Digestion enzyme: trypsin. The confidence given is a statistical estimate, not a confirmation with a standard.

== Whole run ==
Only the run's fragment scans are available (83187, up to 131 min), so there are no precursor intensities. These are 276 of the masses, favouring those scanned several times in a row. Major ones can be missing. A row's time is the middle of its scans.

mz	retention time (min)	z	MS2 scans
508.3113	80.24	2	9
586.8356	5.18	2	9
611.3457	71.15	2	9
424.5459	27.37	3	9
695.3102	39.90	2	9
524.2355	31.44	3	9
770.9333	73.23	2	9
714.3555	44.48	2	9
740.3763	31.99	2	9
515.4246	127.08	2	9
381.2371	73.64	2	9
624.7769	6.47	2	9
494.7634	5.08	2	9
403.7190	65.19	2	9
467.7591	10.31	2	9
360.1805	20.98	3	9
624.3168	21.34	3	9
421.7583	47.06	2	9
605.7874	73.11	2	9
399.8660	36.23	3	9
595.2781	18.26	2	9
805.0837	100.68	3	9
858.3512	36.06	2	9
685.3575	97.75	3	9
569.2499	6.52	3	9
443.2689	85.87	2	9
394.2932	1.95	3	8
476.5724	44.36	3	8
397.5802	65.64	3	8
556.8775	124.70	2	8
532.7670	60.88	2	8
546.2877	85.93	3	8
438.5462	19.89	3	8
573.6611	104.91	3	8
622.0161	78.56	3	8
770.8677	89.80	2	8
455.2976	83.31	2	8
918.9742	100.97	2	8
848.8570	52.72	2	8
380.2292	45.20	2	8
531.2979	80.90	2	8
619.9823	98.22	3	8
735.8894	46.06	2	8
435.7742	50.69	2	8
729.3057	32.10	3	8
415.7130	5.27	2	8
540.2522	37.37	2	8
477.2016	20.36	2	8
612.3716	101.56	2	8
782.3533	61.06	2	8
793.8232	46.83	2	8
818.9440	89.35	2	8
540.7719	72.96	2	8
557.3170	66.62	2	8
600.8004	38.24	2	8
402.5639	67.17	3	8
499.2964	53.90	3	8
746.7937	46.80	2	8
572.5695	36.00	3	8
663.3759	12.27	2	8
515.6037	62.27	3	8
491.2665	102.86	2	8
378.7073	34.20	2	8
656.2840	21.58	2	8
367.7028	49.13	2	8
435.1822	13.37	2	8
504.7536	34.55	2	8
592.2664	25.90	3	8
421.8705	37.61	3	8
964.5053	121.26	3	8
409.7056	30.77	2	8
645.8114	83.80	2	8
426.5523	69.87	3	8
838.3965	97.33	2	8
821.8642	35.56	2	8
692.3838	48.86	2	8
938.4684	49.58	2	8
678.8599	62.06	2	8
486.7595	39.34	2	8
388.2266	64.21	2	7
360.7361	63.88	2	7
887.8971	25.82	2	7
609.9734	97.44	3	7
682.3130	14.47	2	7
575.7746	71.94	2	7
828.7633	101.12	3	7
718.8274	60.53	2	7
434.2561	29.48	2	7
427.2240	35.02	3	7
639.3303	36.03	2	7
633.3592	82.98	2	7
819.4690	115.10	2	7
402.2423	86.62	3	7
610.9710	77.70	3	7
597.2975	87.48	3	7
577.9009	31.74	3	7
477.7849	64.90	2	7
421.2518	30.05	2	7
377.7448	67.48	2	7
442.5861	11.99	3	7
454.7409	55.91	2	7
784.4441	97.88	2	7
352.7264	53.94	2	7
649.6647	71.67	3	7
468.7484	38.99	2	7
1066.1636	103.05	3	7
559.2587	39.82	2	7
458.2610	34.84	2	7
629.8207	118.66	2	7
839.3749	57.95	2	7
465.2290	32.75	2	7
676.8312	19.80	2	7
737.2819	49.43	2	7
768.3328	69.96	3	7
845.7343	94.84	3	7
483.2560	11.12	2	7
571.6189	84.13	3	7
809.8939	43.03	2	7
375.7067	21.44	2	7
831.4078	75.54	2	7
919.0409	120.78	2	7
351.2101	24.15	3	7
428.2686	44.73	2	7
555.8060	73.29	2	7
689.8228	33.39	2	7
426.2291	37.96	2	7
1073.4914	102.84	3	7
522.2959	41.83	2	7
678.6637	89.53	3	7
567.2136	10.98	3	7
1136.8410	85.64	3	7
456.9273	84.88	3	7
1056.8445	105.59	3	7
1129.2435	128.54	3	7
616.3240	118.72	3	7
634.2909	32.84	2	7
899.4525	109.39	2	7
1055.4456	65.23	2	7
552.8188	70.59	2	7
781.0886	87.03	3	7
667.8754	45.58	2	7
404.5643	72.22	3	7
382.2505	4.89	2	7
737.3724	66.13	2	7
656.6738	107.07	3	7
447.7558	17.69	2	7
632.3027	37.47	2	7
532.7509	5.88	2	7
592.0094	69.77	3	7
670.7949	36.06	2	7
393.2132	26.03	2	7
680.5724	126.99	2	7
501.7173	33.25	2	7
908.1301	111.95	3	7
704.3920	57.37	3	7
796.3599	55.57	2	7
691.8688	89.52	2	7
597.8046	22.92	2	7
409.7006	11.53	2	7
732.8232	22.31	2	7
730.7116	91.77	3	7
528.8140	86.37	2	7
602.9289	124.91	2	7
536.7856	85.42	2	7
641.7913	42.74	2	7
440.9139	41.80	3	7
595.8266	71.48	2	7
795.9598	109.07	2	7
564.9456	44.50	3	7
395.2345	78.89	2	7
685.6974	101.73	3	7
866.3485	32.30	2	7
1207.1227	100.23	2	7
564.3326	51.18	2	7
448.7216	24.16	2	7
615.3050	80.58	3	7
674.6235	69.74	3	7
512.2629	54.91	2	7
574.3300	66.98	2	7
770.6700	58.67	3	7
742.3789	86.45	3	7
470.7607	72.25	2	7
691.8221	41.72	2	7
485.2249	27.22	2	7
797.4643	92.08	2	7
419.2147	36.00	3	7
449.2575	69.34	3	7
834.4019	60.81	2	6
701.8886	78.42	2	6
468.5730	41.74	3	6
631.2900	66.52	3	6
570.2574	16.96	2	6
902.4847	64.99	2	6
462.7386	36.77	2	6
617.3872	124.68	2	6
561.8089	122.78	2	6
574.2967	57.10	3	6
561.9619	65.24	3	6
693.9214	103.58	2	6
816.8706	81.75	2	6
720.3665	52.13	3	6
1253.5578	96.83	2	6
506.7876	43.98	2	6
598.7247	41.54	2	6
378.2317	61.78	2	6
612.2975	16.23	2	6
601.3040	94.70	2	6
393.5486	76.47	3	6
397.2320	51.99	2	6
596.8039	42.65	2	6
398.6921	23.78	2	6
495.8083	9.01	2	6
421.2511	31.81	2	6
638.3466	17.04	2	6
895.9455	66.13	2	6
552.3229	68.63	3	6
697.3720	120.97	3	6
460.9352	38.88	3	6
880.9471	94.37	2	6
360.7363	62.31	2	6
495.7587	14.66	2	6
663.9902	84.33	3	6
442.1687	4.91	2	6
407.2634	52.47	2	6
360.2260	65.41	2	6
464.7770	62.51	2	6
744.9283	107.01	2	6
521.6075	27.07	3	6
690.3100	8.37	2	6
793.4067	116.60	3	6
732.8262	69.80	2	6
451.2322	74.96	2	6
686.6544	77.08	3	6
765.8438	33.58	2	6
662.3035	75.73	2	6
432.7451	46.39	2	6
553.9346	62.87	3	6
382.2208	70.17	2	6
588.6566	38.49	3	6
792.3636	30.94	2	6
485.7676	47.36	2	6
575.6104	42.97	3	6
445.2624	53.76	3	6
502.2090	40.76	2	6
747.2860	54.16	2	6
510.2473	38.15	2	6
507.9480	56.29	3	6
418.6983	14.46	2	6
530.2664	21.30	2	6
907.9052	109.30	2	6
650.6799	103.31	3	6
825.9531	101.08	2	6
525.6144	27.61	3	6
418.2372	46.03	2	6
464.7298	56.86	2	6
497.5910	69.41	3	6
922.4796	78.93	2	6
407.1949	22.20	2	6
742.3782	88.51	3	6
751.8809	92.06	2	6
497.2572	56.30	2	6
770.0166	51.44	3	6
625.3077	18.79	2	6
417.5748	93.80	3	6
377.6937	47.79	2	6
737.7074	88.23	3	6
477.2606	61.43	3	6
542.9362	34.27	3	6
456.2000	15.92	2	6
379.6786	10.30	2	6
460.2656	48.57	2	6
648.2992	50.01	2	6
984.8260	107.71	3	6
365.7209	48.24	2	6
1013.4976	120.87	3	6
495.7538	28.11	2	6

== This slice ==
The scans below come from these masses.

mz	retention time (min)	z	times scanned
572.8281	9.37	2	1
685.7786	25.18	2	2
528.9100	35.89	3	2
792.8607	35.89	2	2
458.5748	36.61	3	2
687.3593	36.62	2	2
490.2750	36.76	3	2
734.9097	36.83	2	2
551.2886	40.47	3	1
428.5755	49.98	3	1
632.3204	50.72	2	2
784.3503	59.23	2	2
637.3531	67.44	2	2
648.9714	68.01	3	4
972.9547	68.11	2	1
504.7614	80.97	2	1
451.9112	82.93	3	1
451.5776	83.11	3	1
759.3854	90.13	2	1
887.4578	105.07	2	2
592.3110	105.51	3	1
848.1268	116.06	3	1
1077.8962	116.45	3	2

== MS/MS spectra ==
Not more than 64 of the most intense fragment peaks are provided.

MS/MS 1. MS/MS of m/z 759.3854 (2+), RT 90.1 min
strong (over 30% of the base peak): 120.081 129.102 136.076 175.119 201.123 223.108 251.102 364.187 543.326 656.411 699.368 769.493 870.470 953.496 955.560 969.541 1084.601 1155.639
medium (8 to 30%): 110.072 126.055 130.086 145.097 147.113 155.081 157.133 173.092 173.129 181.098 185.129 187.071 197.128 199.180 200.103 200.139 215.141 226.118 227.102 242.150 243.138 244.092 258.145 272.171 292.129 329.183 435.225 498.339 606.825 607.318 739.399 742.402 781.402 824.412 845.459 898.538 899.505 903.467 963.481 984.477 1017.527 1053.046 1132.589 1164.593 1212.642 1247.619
Shortlist:
1) AAGADYVGAEDLIPR - 99%
Annotation: {"136.08": "Y immonium", "870.47": "y(8)", "175.12": "y(1)", "969.54": "y(9)", "272.17": "y(2)", "200.10": "b(3)", "1132.59": "y(10)", "244.09": "int. GAD", "1247.62": "y(11)", "498.34": "y(4)", "742.40": "y(6)"}

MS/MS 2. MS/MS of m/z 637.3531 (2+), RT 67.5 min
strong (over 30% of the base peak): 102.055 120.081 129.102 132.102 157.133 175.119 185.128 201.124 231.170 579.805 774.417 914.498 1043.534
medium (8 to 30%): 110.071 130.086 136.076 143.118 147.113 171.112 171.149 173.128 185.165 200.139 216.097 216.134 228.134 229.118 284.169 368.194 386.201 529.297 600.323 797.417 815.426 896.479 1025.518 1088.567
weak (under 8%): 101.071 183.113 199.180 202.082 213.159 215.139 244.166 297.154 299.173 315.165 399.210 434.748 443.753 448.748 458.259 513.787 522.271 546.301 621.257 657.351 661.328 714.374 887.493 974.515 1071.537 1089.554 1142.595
Shortlist:
1) SKIEAAGGTVEVI - 99%
Annotation: {"1043.53": "b(11)", "231.17": "y(2)", "132.10": "y(1)", "102.06": "E immonium", "914.50": "b(10)", "815.43": "b(9)", "797.42": "b(9)-H2O", "1025.52": "b(11)-H2O", "216.13": "b(2)", "896.48": "b(10)-H2O", "529.30": "b(5)", "216.10": "int. GGT", "213.16": "y(2)-H2O", "399.21": "b(9)-H2O++", "714.37": "b(8)", "458.26": "b(4)", "1142.60": "b(12)", "448.75": "b(10)-H2O++", "315.17": "int. GGTV", "522.27": "b(11)++", "657.35": "b(7)"}
Probably mixed in: ALNSIIDVYHK (2+), giving y(1) 147.11, b(2) 185.13, y(2) 284.17, b(3) 299.17, b(4) 386.20, y(4) 546.30, y(5) 661.33, y(6) 774.42, y(7) 887.49, y(9) 1088.57

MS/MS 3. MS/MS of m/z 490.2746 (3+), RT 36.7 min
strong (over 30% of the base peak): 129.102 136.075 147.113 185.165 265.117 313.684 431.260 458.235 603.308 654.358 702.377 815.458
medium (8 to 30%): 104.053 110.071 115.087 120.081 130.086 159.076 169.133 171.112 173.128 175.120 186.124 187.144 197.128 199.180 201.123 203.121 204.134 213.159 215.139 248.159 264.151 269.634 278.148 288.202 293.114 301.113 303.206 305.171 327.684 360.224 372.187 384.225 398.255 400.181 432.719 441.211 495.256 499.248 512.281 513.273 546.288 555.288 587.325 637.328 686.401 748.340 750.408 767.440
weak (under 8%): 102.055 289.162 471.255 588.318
Shortlist:
1) TKNNPVLVGDAGVGK - 99%
Annotation: {"603.31": "y(7)", "129.10": "y(1)-H2O", "815.46": "y(9)", "702.38": "y(8)", "458.24": "b(4)", "147.11": "y(1)", "431.26": "y(5)", "654.36": "b(6)", "185.17": "int. VL-CO", "204.13": "y(2)", "278.15": "b(5)++", "767.44": "b(7)", "555.29": "b(5)", "360.22": "y(4)", "269.63": "b(5)-NH3++", "327.68": "b(6)++", "303.21": "y(3)", "130.09": "y(1)-NH3", "169.13": "int. PV-CO", "546.29": "y(6)", "441.21": "b(4)-NH3", "213.16": "int. VL", "637.33": "b(6)-NH3", "384.23": "b(7)++", "197.13": "int. PV", "186.12": "y(2)-H2O", "750.41": "b(7)-NH3", "301.11": "int. GDAG"}

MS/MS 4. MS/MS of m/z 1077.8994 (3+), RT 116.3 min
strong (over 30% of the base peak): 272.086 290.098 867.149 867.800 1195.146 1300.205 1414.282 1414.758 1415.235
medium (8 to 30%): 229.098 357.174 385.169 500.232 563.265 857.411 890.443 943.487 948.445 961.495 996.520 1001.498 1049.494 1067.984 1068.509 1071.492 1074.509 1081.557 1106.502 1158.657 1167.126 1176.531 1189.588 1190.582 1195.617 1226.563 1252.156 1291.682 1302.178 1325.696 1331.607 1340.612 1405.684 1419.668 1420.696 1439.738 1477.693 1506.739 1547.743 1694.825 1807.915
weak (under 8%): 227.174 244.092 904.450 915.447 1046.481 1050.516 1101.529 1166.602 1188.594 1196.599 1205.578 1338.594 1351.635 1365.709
Shortlist:
1) SDSLPMPLGGLGIAIISTSSGLLTQKEC[Carbamidomethyl]LDR as its M+2 isotope - 90%
Annotation: {"1300.21": "y(25)++", "1414.28": "y(27)++", "290.10": "b(3)", "272.09": "b(3)-H2O", "1195.15": "y(23)++", "385.17": "b(4)-H2O", "1081.56": "y(20)++", "1694.83": "y(15)", "1049.49": "y(8)", "1405.68": "b(28)-NH3++", "996.52": "y(18)++", "1325.70": "b(27)-NH3++", "1506.74": "y(13)", "1291.68": "b(14)-H2O", "1807.92": "y(16)", "948.45": "y(7)", "563.27": "y(4)", "500.23": "b(5)", "1365.71": "y(26)++", "1050.52": "b(11)-H2O", "904.45": "y(16)++", "1166.60": "y(22)++"}

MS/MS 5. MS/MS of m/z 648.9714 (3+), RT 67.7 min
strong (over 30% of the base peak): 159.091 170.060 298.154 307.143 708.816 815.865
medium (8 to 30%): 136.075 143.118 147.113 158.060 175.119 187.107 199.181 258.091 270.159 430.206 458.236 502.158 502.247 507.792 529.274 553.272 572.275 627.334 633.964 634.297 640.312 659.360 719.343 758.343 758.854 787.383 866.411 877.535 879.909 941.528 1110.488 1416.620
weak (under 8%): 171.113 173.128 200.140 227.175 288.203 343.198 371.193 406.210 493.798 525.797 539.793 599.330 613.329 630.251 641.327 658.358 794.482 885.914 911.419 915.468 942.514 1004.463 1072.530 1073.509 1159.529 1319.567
Shortlist:
1) WKDVPC[Carbamidomethyl]EDKFSFVC[Carbamidomethyl]K - 99%
Annotation: {"708.82": "y(11)++", "159.09": "W immonium", "298.15": "b(2)-NH3", "307.14": "y(2)", "815.87": "y(13)++", "147.11": "y(1)", "787.38": "y(6)", "879.91": "y(14)++", "458.24": "y(7)++", "640.31": "y(5)", "1416.62": "y(11)", "502.16": "int. PC[Carbamidomethyl]ED", "553.27": "y(4)", "758.34": "y(12)++", "430.21": "b(3)", "258.09": "int. PC[Carbamidomethyl]", "529.27": "b(4)", "915.47": "y(7)", "630.25": "int. PC[Carbamidomethyl]EDK", "343.20": "int. KDV", "406.21": "y(3)", "1159.53": "y(9)", "1319.57": "y(10)"}

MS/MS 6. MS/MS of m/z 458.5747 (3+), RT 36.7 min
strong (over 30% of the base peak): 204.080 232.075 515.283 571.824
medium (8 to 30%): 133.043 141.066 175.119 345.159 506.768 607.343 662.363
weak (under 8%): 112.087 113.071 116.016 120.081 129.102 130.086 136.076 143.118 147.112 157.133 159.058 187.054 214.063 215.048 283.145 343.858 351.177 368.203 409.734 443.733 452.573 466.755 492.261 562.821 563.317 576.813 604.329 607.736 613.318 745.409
Shortlist:
1) C[Carbamidomethyl]ALPNRPGVYAR - 99%
Annotation: {"515.28": "y(9)++", "571.82": "y(10)++", "204.08": "a(2)", "232.08": "b(2)", "607.34": "y(11)++", "133.04": "a(1)", "345.16": "b(3)", "506.77": "y(9)-NH3++", "662.36": "y(6)", "175.12": "y(1)", "136.08": "Y immonium", "343.86": "y(9)+++", "466.76": "y(8)++", "368.20": "int. PNR", "452.57": "prec-H2O+++", "214.06": "b(2)-H2O", "112.09": "R-NH3 immonium", "409.73": "y(7)++"}

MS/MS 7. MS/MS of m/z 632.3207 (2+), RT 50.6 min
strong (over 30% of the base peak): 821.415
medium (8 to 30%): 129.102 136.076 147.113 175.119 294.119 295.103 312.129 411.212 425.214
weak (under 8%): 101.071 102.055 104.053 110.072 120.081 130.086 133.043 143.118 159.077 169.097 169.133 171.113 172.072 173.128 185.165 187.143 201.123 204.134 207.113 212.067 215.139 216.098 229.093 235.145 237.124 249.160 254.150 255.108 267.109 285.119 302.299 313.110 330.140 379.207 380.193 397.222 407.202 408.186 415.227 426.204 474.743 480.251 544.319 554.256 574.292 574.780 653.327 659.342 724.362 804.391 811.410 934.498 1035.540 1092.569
Shortlist:
1) GNGTIPAVYSER - 99%
Annotation: {"821.42": "y(7)", "136.08": "Y immonium", "312.13": "b(4)-H2O", "411.21": "y(7)++", "425.21": "b(5)-H2O", "175.12": "y(1)", "934.50": "y(8)", "554.26": "y(4)", "172.07": "b(2)", "313.11": "b(4)-NH3", "330.14": "b(4)", "187.14": "int. TI-CO", "724.36": "y(6)", "143.12": "int. AV-CO", "171.11": "int. AV", "215.14": "int. TI", "169.10": "int. PA", "1092.57": "y(10)", "229.09": "b(3)", "804.39": "y(7)-NH3", "102.06": "E immonium", "653.33": "y(5)", "212.07": "b(3)-NH3", "159.08": "int. GT", "1035.54": "y(9)"}

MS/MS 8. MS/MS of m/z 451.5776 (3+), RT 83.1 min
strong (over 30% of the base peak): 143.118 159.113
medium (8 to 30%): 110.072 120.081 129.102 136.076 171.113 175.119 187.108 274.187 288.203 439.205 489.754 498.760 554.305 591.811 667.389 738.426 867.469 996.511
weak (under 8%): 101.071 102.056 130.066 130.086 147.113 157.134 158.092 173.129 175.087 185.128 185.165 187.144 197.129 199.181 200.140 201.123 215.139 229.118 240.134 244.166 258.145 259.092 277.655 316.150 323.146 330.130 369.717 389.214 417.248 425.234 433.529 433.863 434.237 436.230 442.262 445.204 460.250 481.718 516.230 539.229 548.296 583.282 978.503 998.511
Shortlist:
1) GISVEEAIHELR - 99%
Annotation: {"143.12": "a(2)", "159.11": "int. SV-CO", "554.31": "y(4)", "171.11": "b(2)", "996.51": "y(8)", "187.11": "int. SV", "175.12": "y(1)", "591.81": "y(10)++", "489.75": "y(8)-H2O++", "738.43": "y(6)", "288.20": "y(2)", "498.76": "y(8)++", "867.47": "y(7)", "667.39": "y(5)", "110.07": "H immonium", "201.12": "int. IS", "417.25": "y(3)", "277.66": "y(4)++", "548.30": "y(9)++", "330.13": "int. EEA", "102.06": "E immonium", "240.13": "b(3)-H2O", "259.09": "int. EE", "157.13": "int. AI-CO", "229.12": "int. VE", "425.23": "y(7)-H2O++", "434.24": "y(7)++", "369.72": "y(6)++", "258.15": "b(3)", "316.15": "int. SVE", "978.50": "y(8)-H2O", "173.13": "int. IS-CO", "185.13": "int. AI", "158.09": "y(1)-NH3"}

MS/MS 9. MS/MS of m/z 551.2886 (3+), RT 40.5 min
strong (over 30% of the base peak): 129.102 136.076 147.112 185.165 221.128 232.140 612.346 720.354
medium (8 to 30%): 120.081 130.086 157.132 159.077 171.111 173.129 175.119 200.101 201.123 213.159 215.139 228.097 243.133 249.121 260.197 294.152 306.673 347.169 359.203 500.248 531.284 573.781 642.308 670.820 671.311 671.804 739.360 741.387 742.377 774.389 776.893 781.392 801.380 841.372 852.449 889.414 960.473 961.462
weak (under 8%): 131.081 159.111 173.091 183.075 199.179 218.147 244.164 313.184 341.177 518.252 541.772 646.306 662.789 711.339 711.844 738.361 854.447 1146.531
Shortlist:
1) VIVGHWADKDVQER - 99%
Annotation: {"720.35": "y(12)++", "185.17": "a(2)", "175.12": "y(1)", "213.16": "b(2)", "670.82": "y(11)++", "776.89": "y(13)++", "642.31": "y(10)++", "960.47": "y(8)", "573.78": "y(9)++", "531.28": "y(4)", "711.84": "y(12)-NH3++", "646.31": "y(5)", "711.34": "y(12)-H2O++"}

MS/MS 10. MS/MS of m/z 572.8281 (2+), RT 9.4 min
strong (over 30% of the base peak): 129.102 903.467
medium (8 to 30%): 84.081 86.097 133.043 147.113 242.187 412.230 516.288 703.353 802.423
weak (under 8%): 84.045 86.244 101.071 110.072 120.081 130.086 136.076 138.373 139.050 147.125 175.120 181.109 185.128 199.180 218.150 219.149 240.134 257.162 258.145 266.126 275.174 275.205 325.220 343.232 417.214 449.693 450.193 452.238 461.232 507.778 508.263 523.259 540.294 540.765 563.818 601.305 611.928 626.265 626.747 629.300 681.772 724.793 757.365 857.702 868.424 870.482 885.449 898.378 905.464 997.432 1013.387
Shortlist:
1) LKTVYQHQK - 99%
Annotation: {"129.10": "y(1)-H2O", "903.47": "y(7)", "242.19": "b(2)", "84.08": "K-NH3 immonium", "147.11": "y(1)", "703.35": "y(5)", "412.23": "y(3)", "86.10": "L/I immonium", "802.42": "y(6)", "516.29": "y(8)++", "540.29": "y(4)", "563.82": "prec-H2O++", "110.07": "H immonium", "266.13": "int. QH", "258.15": "y(2)-NH3", "343.23": "b(3)", "885.45": "y(7)-H2O", "130.09": "y(1)-NH3", "101.07": "Q immonium", "275.17": "y(2)", "136.08": "Y immonium", "257.16": "y(2)-H2O", "84.05": "Q-NH3 immonium", "325.22": "b(3)-H2O", "523.26": "y(4)-NH3", "870.48": "b(7)", "507.78": "y(8)-NH3++", "452.24": "y(7)++"}

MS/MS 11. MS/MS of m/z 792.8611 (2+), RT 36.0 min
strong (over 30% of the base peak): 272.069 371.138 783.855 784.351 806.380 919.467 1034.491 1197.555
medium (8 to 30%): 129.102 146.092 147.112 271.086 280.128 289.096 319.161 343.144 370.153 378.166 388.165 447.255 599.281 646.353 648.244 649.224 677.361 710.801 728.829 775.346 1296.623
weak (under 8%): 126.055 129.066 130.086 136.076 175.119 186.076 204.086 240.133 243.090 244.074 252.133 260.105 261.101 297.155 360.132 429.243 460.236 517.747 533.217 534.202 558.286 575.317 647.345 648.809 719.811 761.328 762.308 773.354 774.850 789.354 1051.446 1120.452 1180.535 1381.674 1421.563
Shortlist:
1) QC[Carbamidomethyl]VYDLC[Carbamidomethyl]AQKGDK - 99%
Annotation: {"784.35": "prec-NH3++", "783.86": "prec-H2O++", "1197.56": "y(10)", "371.14": "b(3)-NH3", "1034.49": "y(9)", "806.38": "y(7)", "919.47": "y(8)", "272.07": "b(2)-NH3", "289.10": "b(2)", "1296.62": "y(11)", "319.16": "y(3)", "447.26": "y(4)", "646.35": "y(6)", "648.24": "b(5)-H2O", "388.17": "b(3)", "599.28": "y(10)++", "649.22": "b(5)-NH3", "129.10": "y(1)-H2O", "271.09": "b(2)-H2O", "147.11": "y(1)", "370.15": "b(3)-H2O", "378.17": "int. VYD", "710.80": "b(12)-H2O++", "728.83": "y(12)++", "575.32": "y(5)", "136.08": "Y immonium", "534.20": "b(4)-NH3", "762.31": "b(6)-NH3", "719.81": "b(12)++", "1120.45": "b(9)-H2O", "261.10": "a(2)", "130.09": "y(1)-NH3", "517.75": "y(9)++", "761.33": "b(6)-H2O", "558.29": "y(5)-NH3", "429.24": "y(4)-H2O", "360.13": "int. C[Carbamidomethyl]AQ", "1180.54": "y(10)-NH3", "789.35": "y(7)-NH3", "648.81": "y(11)++", "460.24": "y(8)++", "260.11": "int. C[Carbamidomethyl]V", "533.22": "b(4)-H2O"}

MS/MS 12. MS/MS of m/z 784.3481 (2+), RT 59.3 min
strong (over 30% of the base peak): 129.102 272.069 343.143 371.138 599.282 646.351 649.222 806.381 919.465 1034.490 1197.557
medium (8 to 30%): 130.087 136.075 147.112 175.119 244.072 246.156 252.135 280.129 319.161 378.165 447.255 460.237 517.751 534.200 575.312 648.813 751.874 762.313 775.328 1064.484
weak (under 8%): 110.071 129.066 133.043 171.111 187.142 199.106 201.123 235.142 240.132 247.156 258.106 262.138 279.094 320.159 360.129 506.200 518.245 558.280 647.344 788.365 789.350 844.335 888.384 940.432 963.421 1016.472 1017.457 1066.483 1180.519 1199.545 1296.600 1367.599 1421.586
Against scan 11, the neutral mass is about 17.03 Da lighter. Shared peaks include scan 11's y(7), y(8), y(8)++, y(9), y(9)++, y(10), y(10)++ and y(11)++. Moved by the same mass: that scan's b(2) to 272.07, b(3) to 371.14.
Shortlist:
1) [Gln->pyro-Glu]-QC[Carbamidomethyl]VYDLC[Carbamidomethyl]AQKGDK - 99%
Annotation: {"371.14": "b(3)", "272.07": "b(2)", "806.38": "y(7)", "1034.49": "y(9)", "919.47": "y(8)", "649.22": "b(5)", "1197.56": "y(10)", "599.28": "y(10)++", "646.35": "y(6)", "343.14": "a(3)", "129.10": "y(1)-H2O", "319.16": "y(3)", "136.08": "Y immonium", "447.26": "y(4)", "378.17": "int. VYD", "147.11": "y(1)", "534.20": "b(4)", "460.24": "y(8)++", "517.75": "y(9)++", "575.31": "y(5)", "762.31": "b(6)", "244.07": "a(2)", "648.81": "y(11)++", "130.09": "y(1)-NH3", "1421.59": "b(12)", "262.14": "y(2)", "789.35": "y(7)-NH3", "279.09": "int. YD", "1017.46": "y(9)-NH3", "1180.52": "y(10)-NH3", "1016.47": "y(9)-H2O", "788.37": "y(7)-H2O", "133.04": "C(cam) immonium"}

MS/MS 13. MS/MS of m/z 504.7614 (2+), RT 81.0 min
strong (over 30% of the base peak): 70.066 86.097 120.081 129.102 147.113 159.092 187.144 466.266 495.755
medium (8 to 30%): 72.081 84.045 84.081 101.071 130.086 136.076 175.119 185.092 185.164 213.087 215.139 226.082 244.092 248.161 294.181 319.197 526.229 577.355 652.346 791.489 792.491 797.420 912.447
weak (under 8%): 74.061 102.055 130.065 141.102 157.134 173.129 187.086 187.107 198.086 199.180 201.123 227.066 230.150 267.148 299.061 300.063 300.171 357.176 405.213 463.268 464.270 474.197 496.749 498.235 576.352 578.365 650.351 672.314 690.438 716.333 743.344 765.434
Shortlist:
1) QDLWFATK - 99%
Annotation: {"86.10": "L/I immonium", "159.09": "W immonium", "120.08": "F immonium", "147.11": "y(1)", "495.76": "prec-H2O++", "466.27": "y(4)", "129.10": "y(1)-H2O", "248.16": "y(2)", "319.20": "y(3)", "130.09": "y(1)-NH3", "652.35": "y(5)", "84.08": "K-NH3 immonium", "101.07": "a(1)", "526.23": "b(4)-NH3", "84.05": "Q-NH3 immonium", "244.09": "b(2)", "226.08": "b(2)-H2O", "74.06": "T immonium", "765.43": "y(6)", "230.15": "y(2)-H2O", "672.31": "b(5)-H2O", "227.07": "b(2)-NH3", "743.34": "b(6)-H2O", "300.17": "int. LW", "357.18": "b(3)"}

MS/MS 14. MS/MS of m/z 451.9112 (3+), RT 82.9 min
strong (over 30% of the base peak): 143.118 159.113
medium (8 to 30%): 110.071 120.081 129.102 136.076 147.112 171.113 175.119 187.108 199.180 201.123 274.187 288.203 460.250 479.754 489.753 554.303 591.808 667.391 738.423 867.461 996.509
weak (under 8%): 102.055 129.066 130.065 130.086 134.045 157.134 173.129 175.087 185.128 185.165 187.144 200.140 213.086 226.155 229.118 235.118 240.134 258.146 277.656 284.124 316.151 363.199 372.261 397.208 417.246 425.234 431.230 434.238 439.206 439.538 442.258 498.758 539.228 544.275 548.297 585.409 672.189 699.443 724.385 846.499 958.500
Shortlist:
1) GISVEEAIHELR as its M+1 isotope - 99%
Annotation: {"143.12": "a(2)", "159.11": "int. SV-CO", "171.11": "b(2)", "554.30": "y(4)", "175.12": "y(1)", "996.51": "y(8)", "187.11": "int. SV", "591.81": "y(10)++", "738.42": "y(6)", "489.75": "y(8)-H2O++", "110.07": "H immonium", "201.12": "int. IS", "288.20": "y(2)", "667.39": "y(5)", "867.46": "y(7)", "498.76": "y(8)++", "102.06": "E immonium", "229.12": "int. VE", "417.25": "y(3)", "277.66": "y(4)++", "240.13": "b(3)-H2O", "157.13": "int. AI-CO", "258.15": "b(3)", "434.24": "y(7)++", "173.13": "int. IS-CO", "548.30": "y(9)++", "425.23": "y(7)-H2O++", "185.13": "int. AI", "316.15": "int. SVE"}

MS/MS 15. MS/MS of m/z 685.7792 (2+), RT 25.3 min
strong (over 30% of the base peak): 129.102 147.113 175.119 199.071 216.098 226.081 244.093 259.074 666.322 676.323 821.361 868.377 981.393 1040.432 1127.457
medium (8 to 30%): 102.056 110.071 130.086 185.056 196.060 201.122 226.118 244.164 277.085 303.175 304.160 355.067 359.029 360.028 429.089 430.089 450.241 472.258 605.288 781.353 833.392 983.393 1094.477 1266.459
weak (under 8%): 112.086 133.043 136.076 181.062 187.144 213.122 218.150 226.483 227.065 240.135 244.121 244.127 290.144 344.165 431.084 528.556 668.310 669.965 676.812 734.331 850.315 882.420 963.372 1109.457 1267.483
Shortlist:
1) EM[Oxidation]IC[Carbamidomethyl]SETAEER - 99%
Annotation: {"981.39": "y(8)", "821.36": "y(7)", "259.07": "b(2)-H2O", "175.12": "y(1)", "1094.48": "y(9)", "277.09": "b(2)", "605.29": "y(5)", "102.06": "a(1)", "304.16": "y(2)", "734.33": "y(6)", "133.04": "C(cam) immonium", "112.09": "R-NH3 immonium"}

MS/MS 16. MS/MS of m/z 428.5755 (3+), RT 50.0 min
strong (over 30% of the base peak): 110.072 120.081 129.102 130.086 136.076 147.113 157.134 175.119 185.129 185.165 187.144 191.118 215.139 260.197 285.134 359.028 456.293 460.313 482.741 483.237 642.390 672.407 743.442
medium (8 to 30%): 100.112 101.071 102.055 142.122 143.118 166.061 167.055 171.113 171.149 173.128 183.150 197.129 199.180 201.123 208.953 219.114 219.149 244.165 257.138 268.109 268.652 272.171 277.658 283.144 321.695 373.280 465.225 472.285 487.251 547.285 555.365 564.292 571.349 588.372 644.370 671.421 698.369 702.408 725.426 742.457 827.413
Shortlist:
1) FHPTVNQSILK - 99%
Annotation: {"120.08": "F immonium", "285.13": "b(2)", "129.10": "y(1)-H2O", "147.11": "y(1)", "187.14": "y(3)++", "110.07": "H immonium", "260.20": "y(2)", "483.24": "b(4)", "130.09": "y(1)-NH3", "460.31": "y(4)", "571.35": "y(5)-NH3", "101.07": "Q immonium", "465.23": "b(4)-H2O", "702.41": "y(6)", "373.28": "y(3)", "564.29": "b(5)-H2O", "588.37": "y(5)", "257.14": "a(2)"}

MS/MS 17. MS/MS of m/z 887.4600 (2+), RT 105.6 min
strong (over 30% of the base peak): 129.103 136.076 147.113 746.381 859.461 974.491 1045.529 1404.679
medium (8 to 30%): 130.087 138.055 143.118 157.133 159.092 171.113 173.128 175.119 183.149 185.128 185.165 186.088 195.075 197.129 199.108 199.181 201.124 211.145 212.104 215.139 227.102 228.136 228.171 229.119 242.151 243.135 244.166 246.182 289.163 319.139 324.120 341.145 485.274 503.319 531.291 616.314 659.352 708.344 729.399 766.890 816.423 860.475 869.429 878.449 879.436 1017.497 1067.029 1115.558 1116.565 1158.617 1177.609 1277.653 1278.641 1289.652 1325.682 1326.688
Shortlist:
1) AAVKDMIADISGALENR - 99%
Annotation: {"1045.53": "y(10)", "1404.68": "y(13)", "859.46": "y(8)", "746.38": "y(7)", "974.49": "y(9)", "175.12": "y(1)", "1158.62": "y(11)", "485.27": "b(5)", "766.89": "y(14)++", "616.31": "b(6)", "242.15": "b(3)", "1289.65": "y(12)", "659.35": "y(6)", "729.40": "b(7)", "878.45": "prec-H2O++", "816.42": "y(15)++", "289.16": "y(2)", "531.29": "y(4)"}

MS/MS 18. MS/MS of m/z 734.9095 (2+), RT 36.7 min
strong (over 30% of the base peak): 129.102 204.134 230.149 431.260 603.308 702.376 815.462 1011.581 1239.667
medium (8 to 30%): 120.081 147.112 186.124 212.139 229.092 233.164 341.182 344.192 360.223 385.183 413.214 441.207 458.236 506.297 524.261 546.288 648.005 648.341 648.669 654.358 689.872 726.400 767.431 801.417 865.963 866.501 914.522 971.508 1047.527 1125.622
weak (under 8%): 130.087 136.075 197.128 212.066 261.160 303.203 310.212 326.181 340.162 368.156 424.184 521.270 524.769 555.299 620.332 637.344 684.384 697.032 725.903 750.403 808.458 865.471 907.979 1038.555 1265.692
The same neutral mass as scan 3, in a different charge state and at about the same time. Shared peaks include that scan's y(2), y(3), y(4), y(5), y(6), y(7), y(8) and y(9).
Shortlist:
1) TKNNPVLVGDAGVGK - 99%
Annotation: {"129.10": "y(1)-H2O", "1011.58": "y(11)", "603.31": "y(7)", "230.15": "b(2)", "702.38": "y(8)", "204.13": "y(2)", "431.26": "y(5)", "815.46": "y(9)", "1239.67": "y(13)", "458.24": "b(4)", "344.19": "b(3)", "1125.62": "y(12)", "441.21": "b(4)-NH3", "866.50": "b(8)", "726.40": "prec-NH3++", "147.11": "y(1)", "914.52": "y(10)", "360.22": "y(4)", "767.43": "b(7)", "546.29": "y(6)", "186.12": "y(2)-H2O", "654.36": "b(6)", "229.09": "int. NN", "212.14": "b(2)-H2O", "506.30": "y(11)++", "684.38": "y(14)++", "1265.69": "b(13)", "326.18": "b(3)-H2O", "1038.56": "b(10)", "303.20": "y(3)", "130.09": "y(1)-NH3", "725.90": "prec-H2O++", "620.33": "y(13)++", "310.21": "int. PVL", "197.13": "int. PV"}

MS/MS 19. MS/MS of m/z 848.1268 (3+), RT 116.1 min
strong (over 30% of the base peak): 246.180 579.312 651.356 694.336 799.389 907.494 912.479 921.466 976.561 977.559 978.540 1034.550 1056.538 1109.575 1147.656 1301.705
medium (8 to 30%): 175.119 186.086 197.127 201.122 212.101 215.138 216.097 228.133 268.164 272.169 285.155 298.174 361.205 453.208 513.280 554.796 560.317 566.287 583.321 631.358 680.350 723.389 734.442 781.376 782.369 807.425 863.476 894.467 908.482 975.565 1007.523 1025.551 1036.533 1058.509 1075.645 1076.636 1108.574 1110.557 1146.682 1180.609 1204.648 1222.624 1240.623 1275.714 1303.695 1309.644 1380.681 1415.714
Shortlist:
1) QGVQGITDLITNPGLINLDFADVK as its M+1 isotope - 98%
Annotation: {"1301.71": "y(12)", "921.47": "y(8)", "651.36": "y(12)++", "1034.55": "y(9)", "912.48": "b(9)", "799.39": "b(8)", "1109.58": "b(11)-NH3", "246.18": "y(2)", "579.31": "y(5)", "694.34": "y(6)", "1204.65": "y(11)", "807.43": "y(7)", "268.16": "int. PGL", "583.32": "b(6)", "863.48": "y(16)-NH3++", "453.21": "b(5)-NH3", "285.16": "b(3)", "1025.55": "b(10)", "894.47": "b(9)-H2O", "216.10": "int. TN", "781.38": "b(8)-H2O", "215.14": "int. IT", "228.13": "int. VQ", "566.29": "b(6)-NH3", "782.37": "b(8)-NH3", "1222.62": "b(12)-H2O", "186.09": "b(2)", "197.13": "int. IT-H2O", "212.10": "int. NP", "361.21": "y(3)"}

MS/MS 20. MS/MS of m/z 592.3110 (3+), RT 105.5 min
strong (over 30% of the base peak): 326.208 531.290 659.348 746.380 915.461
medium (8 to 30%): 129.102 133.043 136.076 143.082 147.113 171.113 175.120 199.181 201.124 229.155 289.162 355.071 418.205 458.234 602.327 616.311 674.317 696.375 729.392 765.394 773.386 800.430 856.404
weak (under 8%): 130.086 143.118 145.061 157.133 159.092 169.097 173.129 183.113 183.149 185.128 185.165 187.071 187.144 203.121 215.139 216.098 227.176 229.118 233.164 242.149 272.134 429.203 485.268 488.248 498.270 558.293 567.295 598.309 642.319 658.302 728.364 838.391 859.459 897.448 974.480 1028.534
Shortlist:
1) AAVKDMIADISGALENR as its M+1 isotope - 99%
Annotation: {"746.38": "y(7)", "659.35": "y(6)", "915.46": "b(9)", "531.29": "y(4)", "729.39": "b(7)", "418.21": "y(3)", "201.12": "int. IS", "616.31": "b(6)", "602.33": "y(5)", "289.16": "y(2)", "458.23": "b(9)++", "175.12": "y(1)", "800.43": "b(8)", "143.08": "b(2)", "171.11": "int. AV", "173.13": "int. IS-CO", "859.46": "y(8)", "157.13": "int. IA-CO", "185.13": "int. IA", "242.15": "b(3)", "974.48": "y(9)", "485.27": "b(5)", "187.07": "int. AD", "216.10": "int. SGA", "272.13": "y(2)-NH3", "143.12": "int. AV-CO", "229.12": "int. DI", "145.06": "int. SG", "183.11": "int. IS-H2O", "728.36": "y(7)-H2O", "642.32": "y(6)-NH3", "598.31": "b(6)-H2O", "558.29": "b(11)++", "1028.53": "b(10)", "897.45": "b(9)-H2O"}

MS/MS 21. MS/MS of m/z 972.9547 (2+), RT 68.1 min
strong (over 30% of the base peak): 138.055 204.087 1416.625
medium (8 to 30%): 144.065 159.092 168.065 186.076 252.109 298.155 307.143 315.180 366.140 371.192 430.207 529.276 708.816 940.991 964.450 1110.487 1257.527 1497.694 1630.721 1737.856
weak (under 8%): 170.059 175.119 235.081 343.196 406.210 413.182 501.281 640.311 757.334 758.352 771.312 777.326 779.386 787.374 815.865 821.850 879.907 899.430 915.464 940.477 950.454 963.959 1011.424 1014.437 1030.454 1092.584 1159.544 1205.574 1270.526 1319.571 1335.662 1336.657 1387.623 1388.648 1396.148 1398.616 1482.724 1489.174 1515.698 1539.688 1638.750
Same neutral mass as scan 5, at another charge and at about the same time. The peaks in common include that scan's y(6), y(9), y(10), y(11), y(11)++, y(12)++, y(13)++ and y(14)++.
Shortlist:
1) WKDVPC[Carbamidomethyl]EDKFSFVC[Carbamidomethyl]K - 99%
Annotation: {"1416.63": "y(11)", "430.21": "b(3)", "307.14": "y(2)", "529.28": "b(4)", "1497.69": "y(12)-H2O", "298.16": "b(2)-NH3", "1630.72": "y(13)", "708.82": "y(11)++", "159.09": "W immonium", "315.18": "b(2)", "1515.70": "y(12)", "879.91": "y(14)++", "501.28": "a(4)", "1638.75": "b(13)", "1319.57": "y(10)", "640.31": "y(5)", "1398.62": "y(11)-H2O", "343.20": "int. KDV", "406.21": "y(3)", "758.35": "y(12)++", "815.87": "y(13)++", "787.37": "y(6)", "413.18": "b(3)-NH3", "1159.54": "y(9)", "777.33": "int. PC[Carbamidomethyl]EDKF", "1539.69": "b(12)"}

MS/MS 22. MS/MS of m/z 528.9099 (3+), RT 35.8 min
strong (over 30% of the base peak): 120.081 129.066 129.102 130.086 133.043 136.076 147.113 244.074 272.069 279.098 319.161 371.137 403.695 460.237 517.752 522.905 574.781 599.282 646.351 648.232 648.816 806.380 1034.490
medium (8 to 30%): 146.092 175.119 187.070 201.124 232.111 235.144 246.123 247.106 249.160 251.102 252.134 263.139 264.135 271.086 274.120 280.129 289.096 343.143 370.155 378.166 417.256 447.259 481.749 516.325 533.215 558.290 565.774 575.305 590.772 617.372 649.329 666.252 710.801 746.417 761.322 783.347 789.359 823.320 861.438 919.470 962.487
Same neutral mass as scan 11, in a different charge state and at about the same time. Shared peaks include scan 11's y(6), y(7), y(8), y(8)++, y(9), y(9)++, y(10)++ and y(11)++.
Shortlist:
1) QC[Carbamidomethyl]VYDLC[Carbamidomethyl]AQKGDK - 99%
Annotation: {"272.07": "b(2)-NH3", "599.28": "y(10)++", "136.08": "Y immonium", "646.35": "y(6)", "806.38": "y(7)", "129.10": "y(1)-H2O", "517.75": "y(9)++", "133.04": "C(cam) immonium", "460.24": "y(8)++", "522.91": "prec-H2O+++", "147.11": "y(1)", "130.09": "y(1)-NH3", "279.10": "int. YD", "648.82": "y(11)++", "1034.49": "y(9)", "319.16": "y(3)", "371.14": "b(3)-NH3", "403.70": "y(7)++", "235.14": "int. VY-CO", "447.26": "y(4)", "919.47": "y(8)", "761.32": "b(6)-H2O", "274.12": "int. LC[Carbamidomethyl]", "378.17": "int. VYD", "251.10": "int. YD-CO", "289.10": "b(2)", "271.09": "b(2)-H2O", "370.16": "b(3)-H2O", "263.14": "int. VY", "558.29": "y(5)-NH3", "590.77": "y(10)-NH3++", "789.36": "y(7)-NH3", "666.25": "b(5)", "533.22": "b(4)-H2O", "710.80": "b(12)-H2O++"}

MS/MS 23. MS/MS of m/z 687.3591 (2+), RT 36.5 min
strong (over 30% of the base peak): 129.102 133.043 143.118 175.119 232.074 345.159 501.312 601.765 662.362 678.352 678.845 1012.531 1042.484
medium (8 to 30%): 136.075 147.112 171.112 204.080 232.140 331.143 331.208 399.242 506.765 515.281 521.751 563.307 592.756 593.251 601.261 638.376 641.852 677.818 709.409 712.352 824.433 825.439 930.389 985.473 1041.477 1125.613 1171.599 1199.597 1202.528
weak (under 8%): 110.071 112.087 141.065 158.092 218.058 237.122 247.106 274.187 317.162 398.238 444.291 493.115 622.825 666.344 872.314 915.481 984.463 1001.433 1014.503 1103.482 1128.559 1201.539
The same neutral mass as scan 6, at another charge and at about the same time. The peaks in common include scan 6's b(2), b(3), y(1), y(6) and y(9)++.
Shortlist:
1) C[Carbamidomethyl]ALPNRPGVYAR - 90%
Annotation: {"1012.53": "y(9)-NH3", "232.07": "b(2)", "175.12": "y(1)", "133.04": "a(1)", "678.85": "prec-NH3++", "345.16": "b(3)", "662.36": "y(6)", "678.35": "prec-H2O++", "1199.60": "b(11)", "506.77": "y(9)-NH3++", "204.08": "a(2)", "515.28": "y(9)++", "1171.60": "a(11)", "712.35": "b(6)", "136.08": "Y immonium", "1125.61": "y(10)-NH3", "563.31": "y(10)-NH3++", "112.09": "R-NH3 immonium", "317.16": "a(3)", "915.48": "y(8)-NH3", "1128.56": "b(10)", "158.09": "y(1)-NH3"}
Probably mixed in: GIC[Carbamidomethyl]GC[Carbamidomethyl]DAHGIVGR (2+), giving b(2) 171.11, y(2) 232.14, b(3) 331.14, y(3) 331.21, y(4) 444.29, y(5) 501.31, y(6) 638.38, y(7) 709.41, y(8) 824.43, y(9) 984.46

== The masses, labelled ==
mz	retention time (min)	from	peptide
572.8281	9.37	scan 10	LKTVYQHQK
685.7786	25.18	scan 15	EM[Oxidation]IC[Carbamidomethyl]SETAEER
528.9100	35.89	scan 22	QC[Carbamidomethyl]VYDLC[Carbamidomethyl]AQKGDK
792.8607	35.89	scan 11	QC[Carbamidomethyl]VYDLC[Carbamidomethyl]AQKGDK
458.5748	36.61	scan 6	C[Carbamidomethyl]ALPNRPGVYAR
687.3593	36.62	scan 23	C[Carbamidomethyl]ALPNRPGVYAR
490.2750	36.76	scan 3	TKNNPVLVGDAGVGK
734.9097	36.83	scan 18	TKNNPVLVGDAGVGK
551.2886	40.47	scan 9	VIVGHWADKDVQER
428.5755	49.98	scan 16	FHPTVNQSILK
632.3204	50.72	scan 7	GNGTIPAVYSER
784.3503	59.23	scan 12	[Gln->pyro-Glu]-QC[Carbamidomethyl]VYDLC[Carbamidomethyl]AQKGDK
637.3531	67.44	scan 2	SKIEAAGGTVEVI
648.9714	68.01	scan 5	WKDVPC[Carbamidomethyl]EDKFSFVC[Carbamidomethyl]K
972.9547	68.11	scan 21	WKDVPC[Carbamidomethyl]EDKFSFVC[Carbamidomethyl]K
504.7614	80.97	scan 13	QDLWFATK
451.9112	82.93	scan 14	GISVEEAIHELR as its M+1 isotope
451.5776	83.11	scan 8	GISVEEAIHELR
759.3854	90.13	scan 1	AAGADYVGAEDLIPR
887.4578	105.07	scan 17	AAVKDMIADISGALENR
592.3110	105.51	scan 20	AAVKDMIADISGALENR as its M+1 isotope
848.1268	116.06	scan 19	QGVQGITDLITNPGLINLDFADVK as its M+1 isotope
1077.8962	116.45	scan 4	SDSLPMPLGGLGIAIISTSSGLLTQKEC[Carbamidomethyl]LDR as its M+2 isotope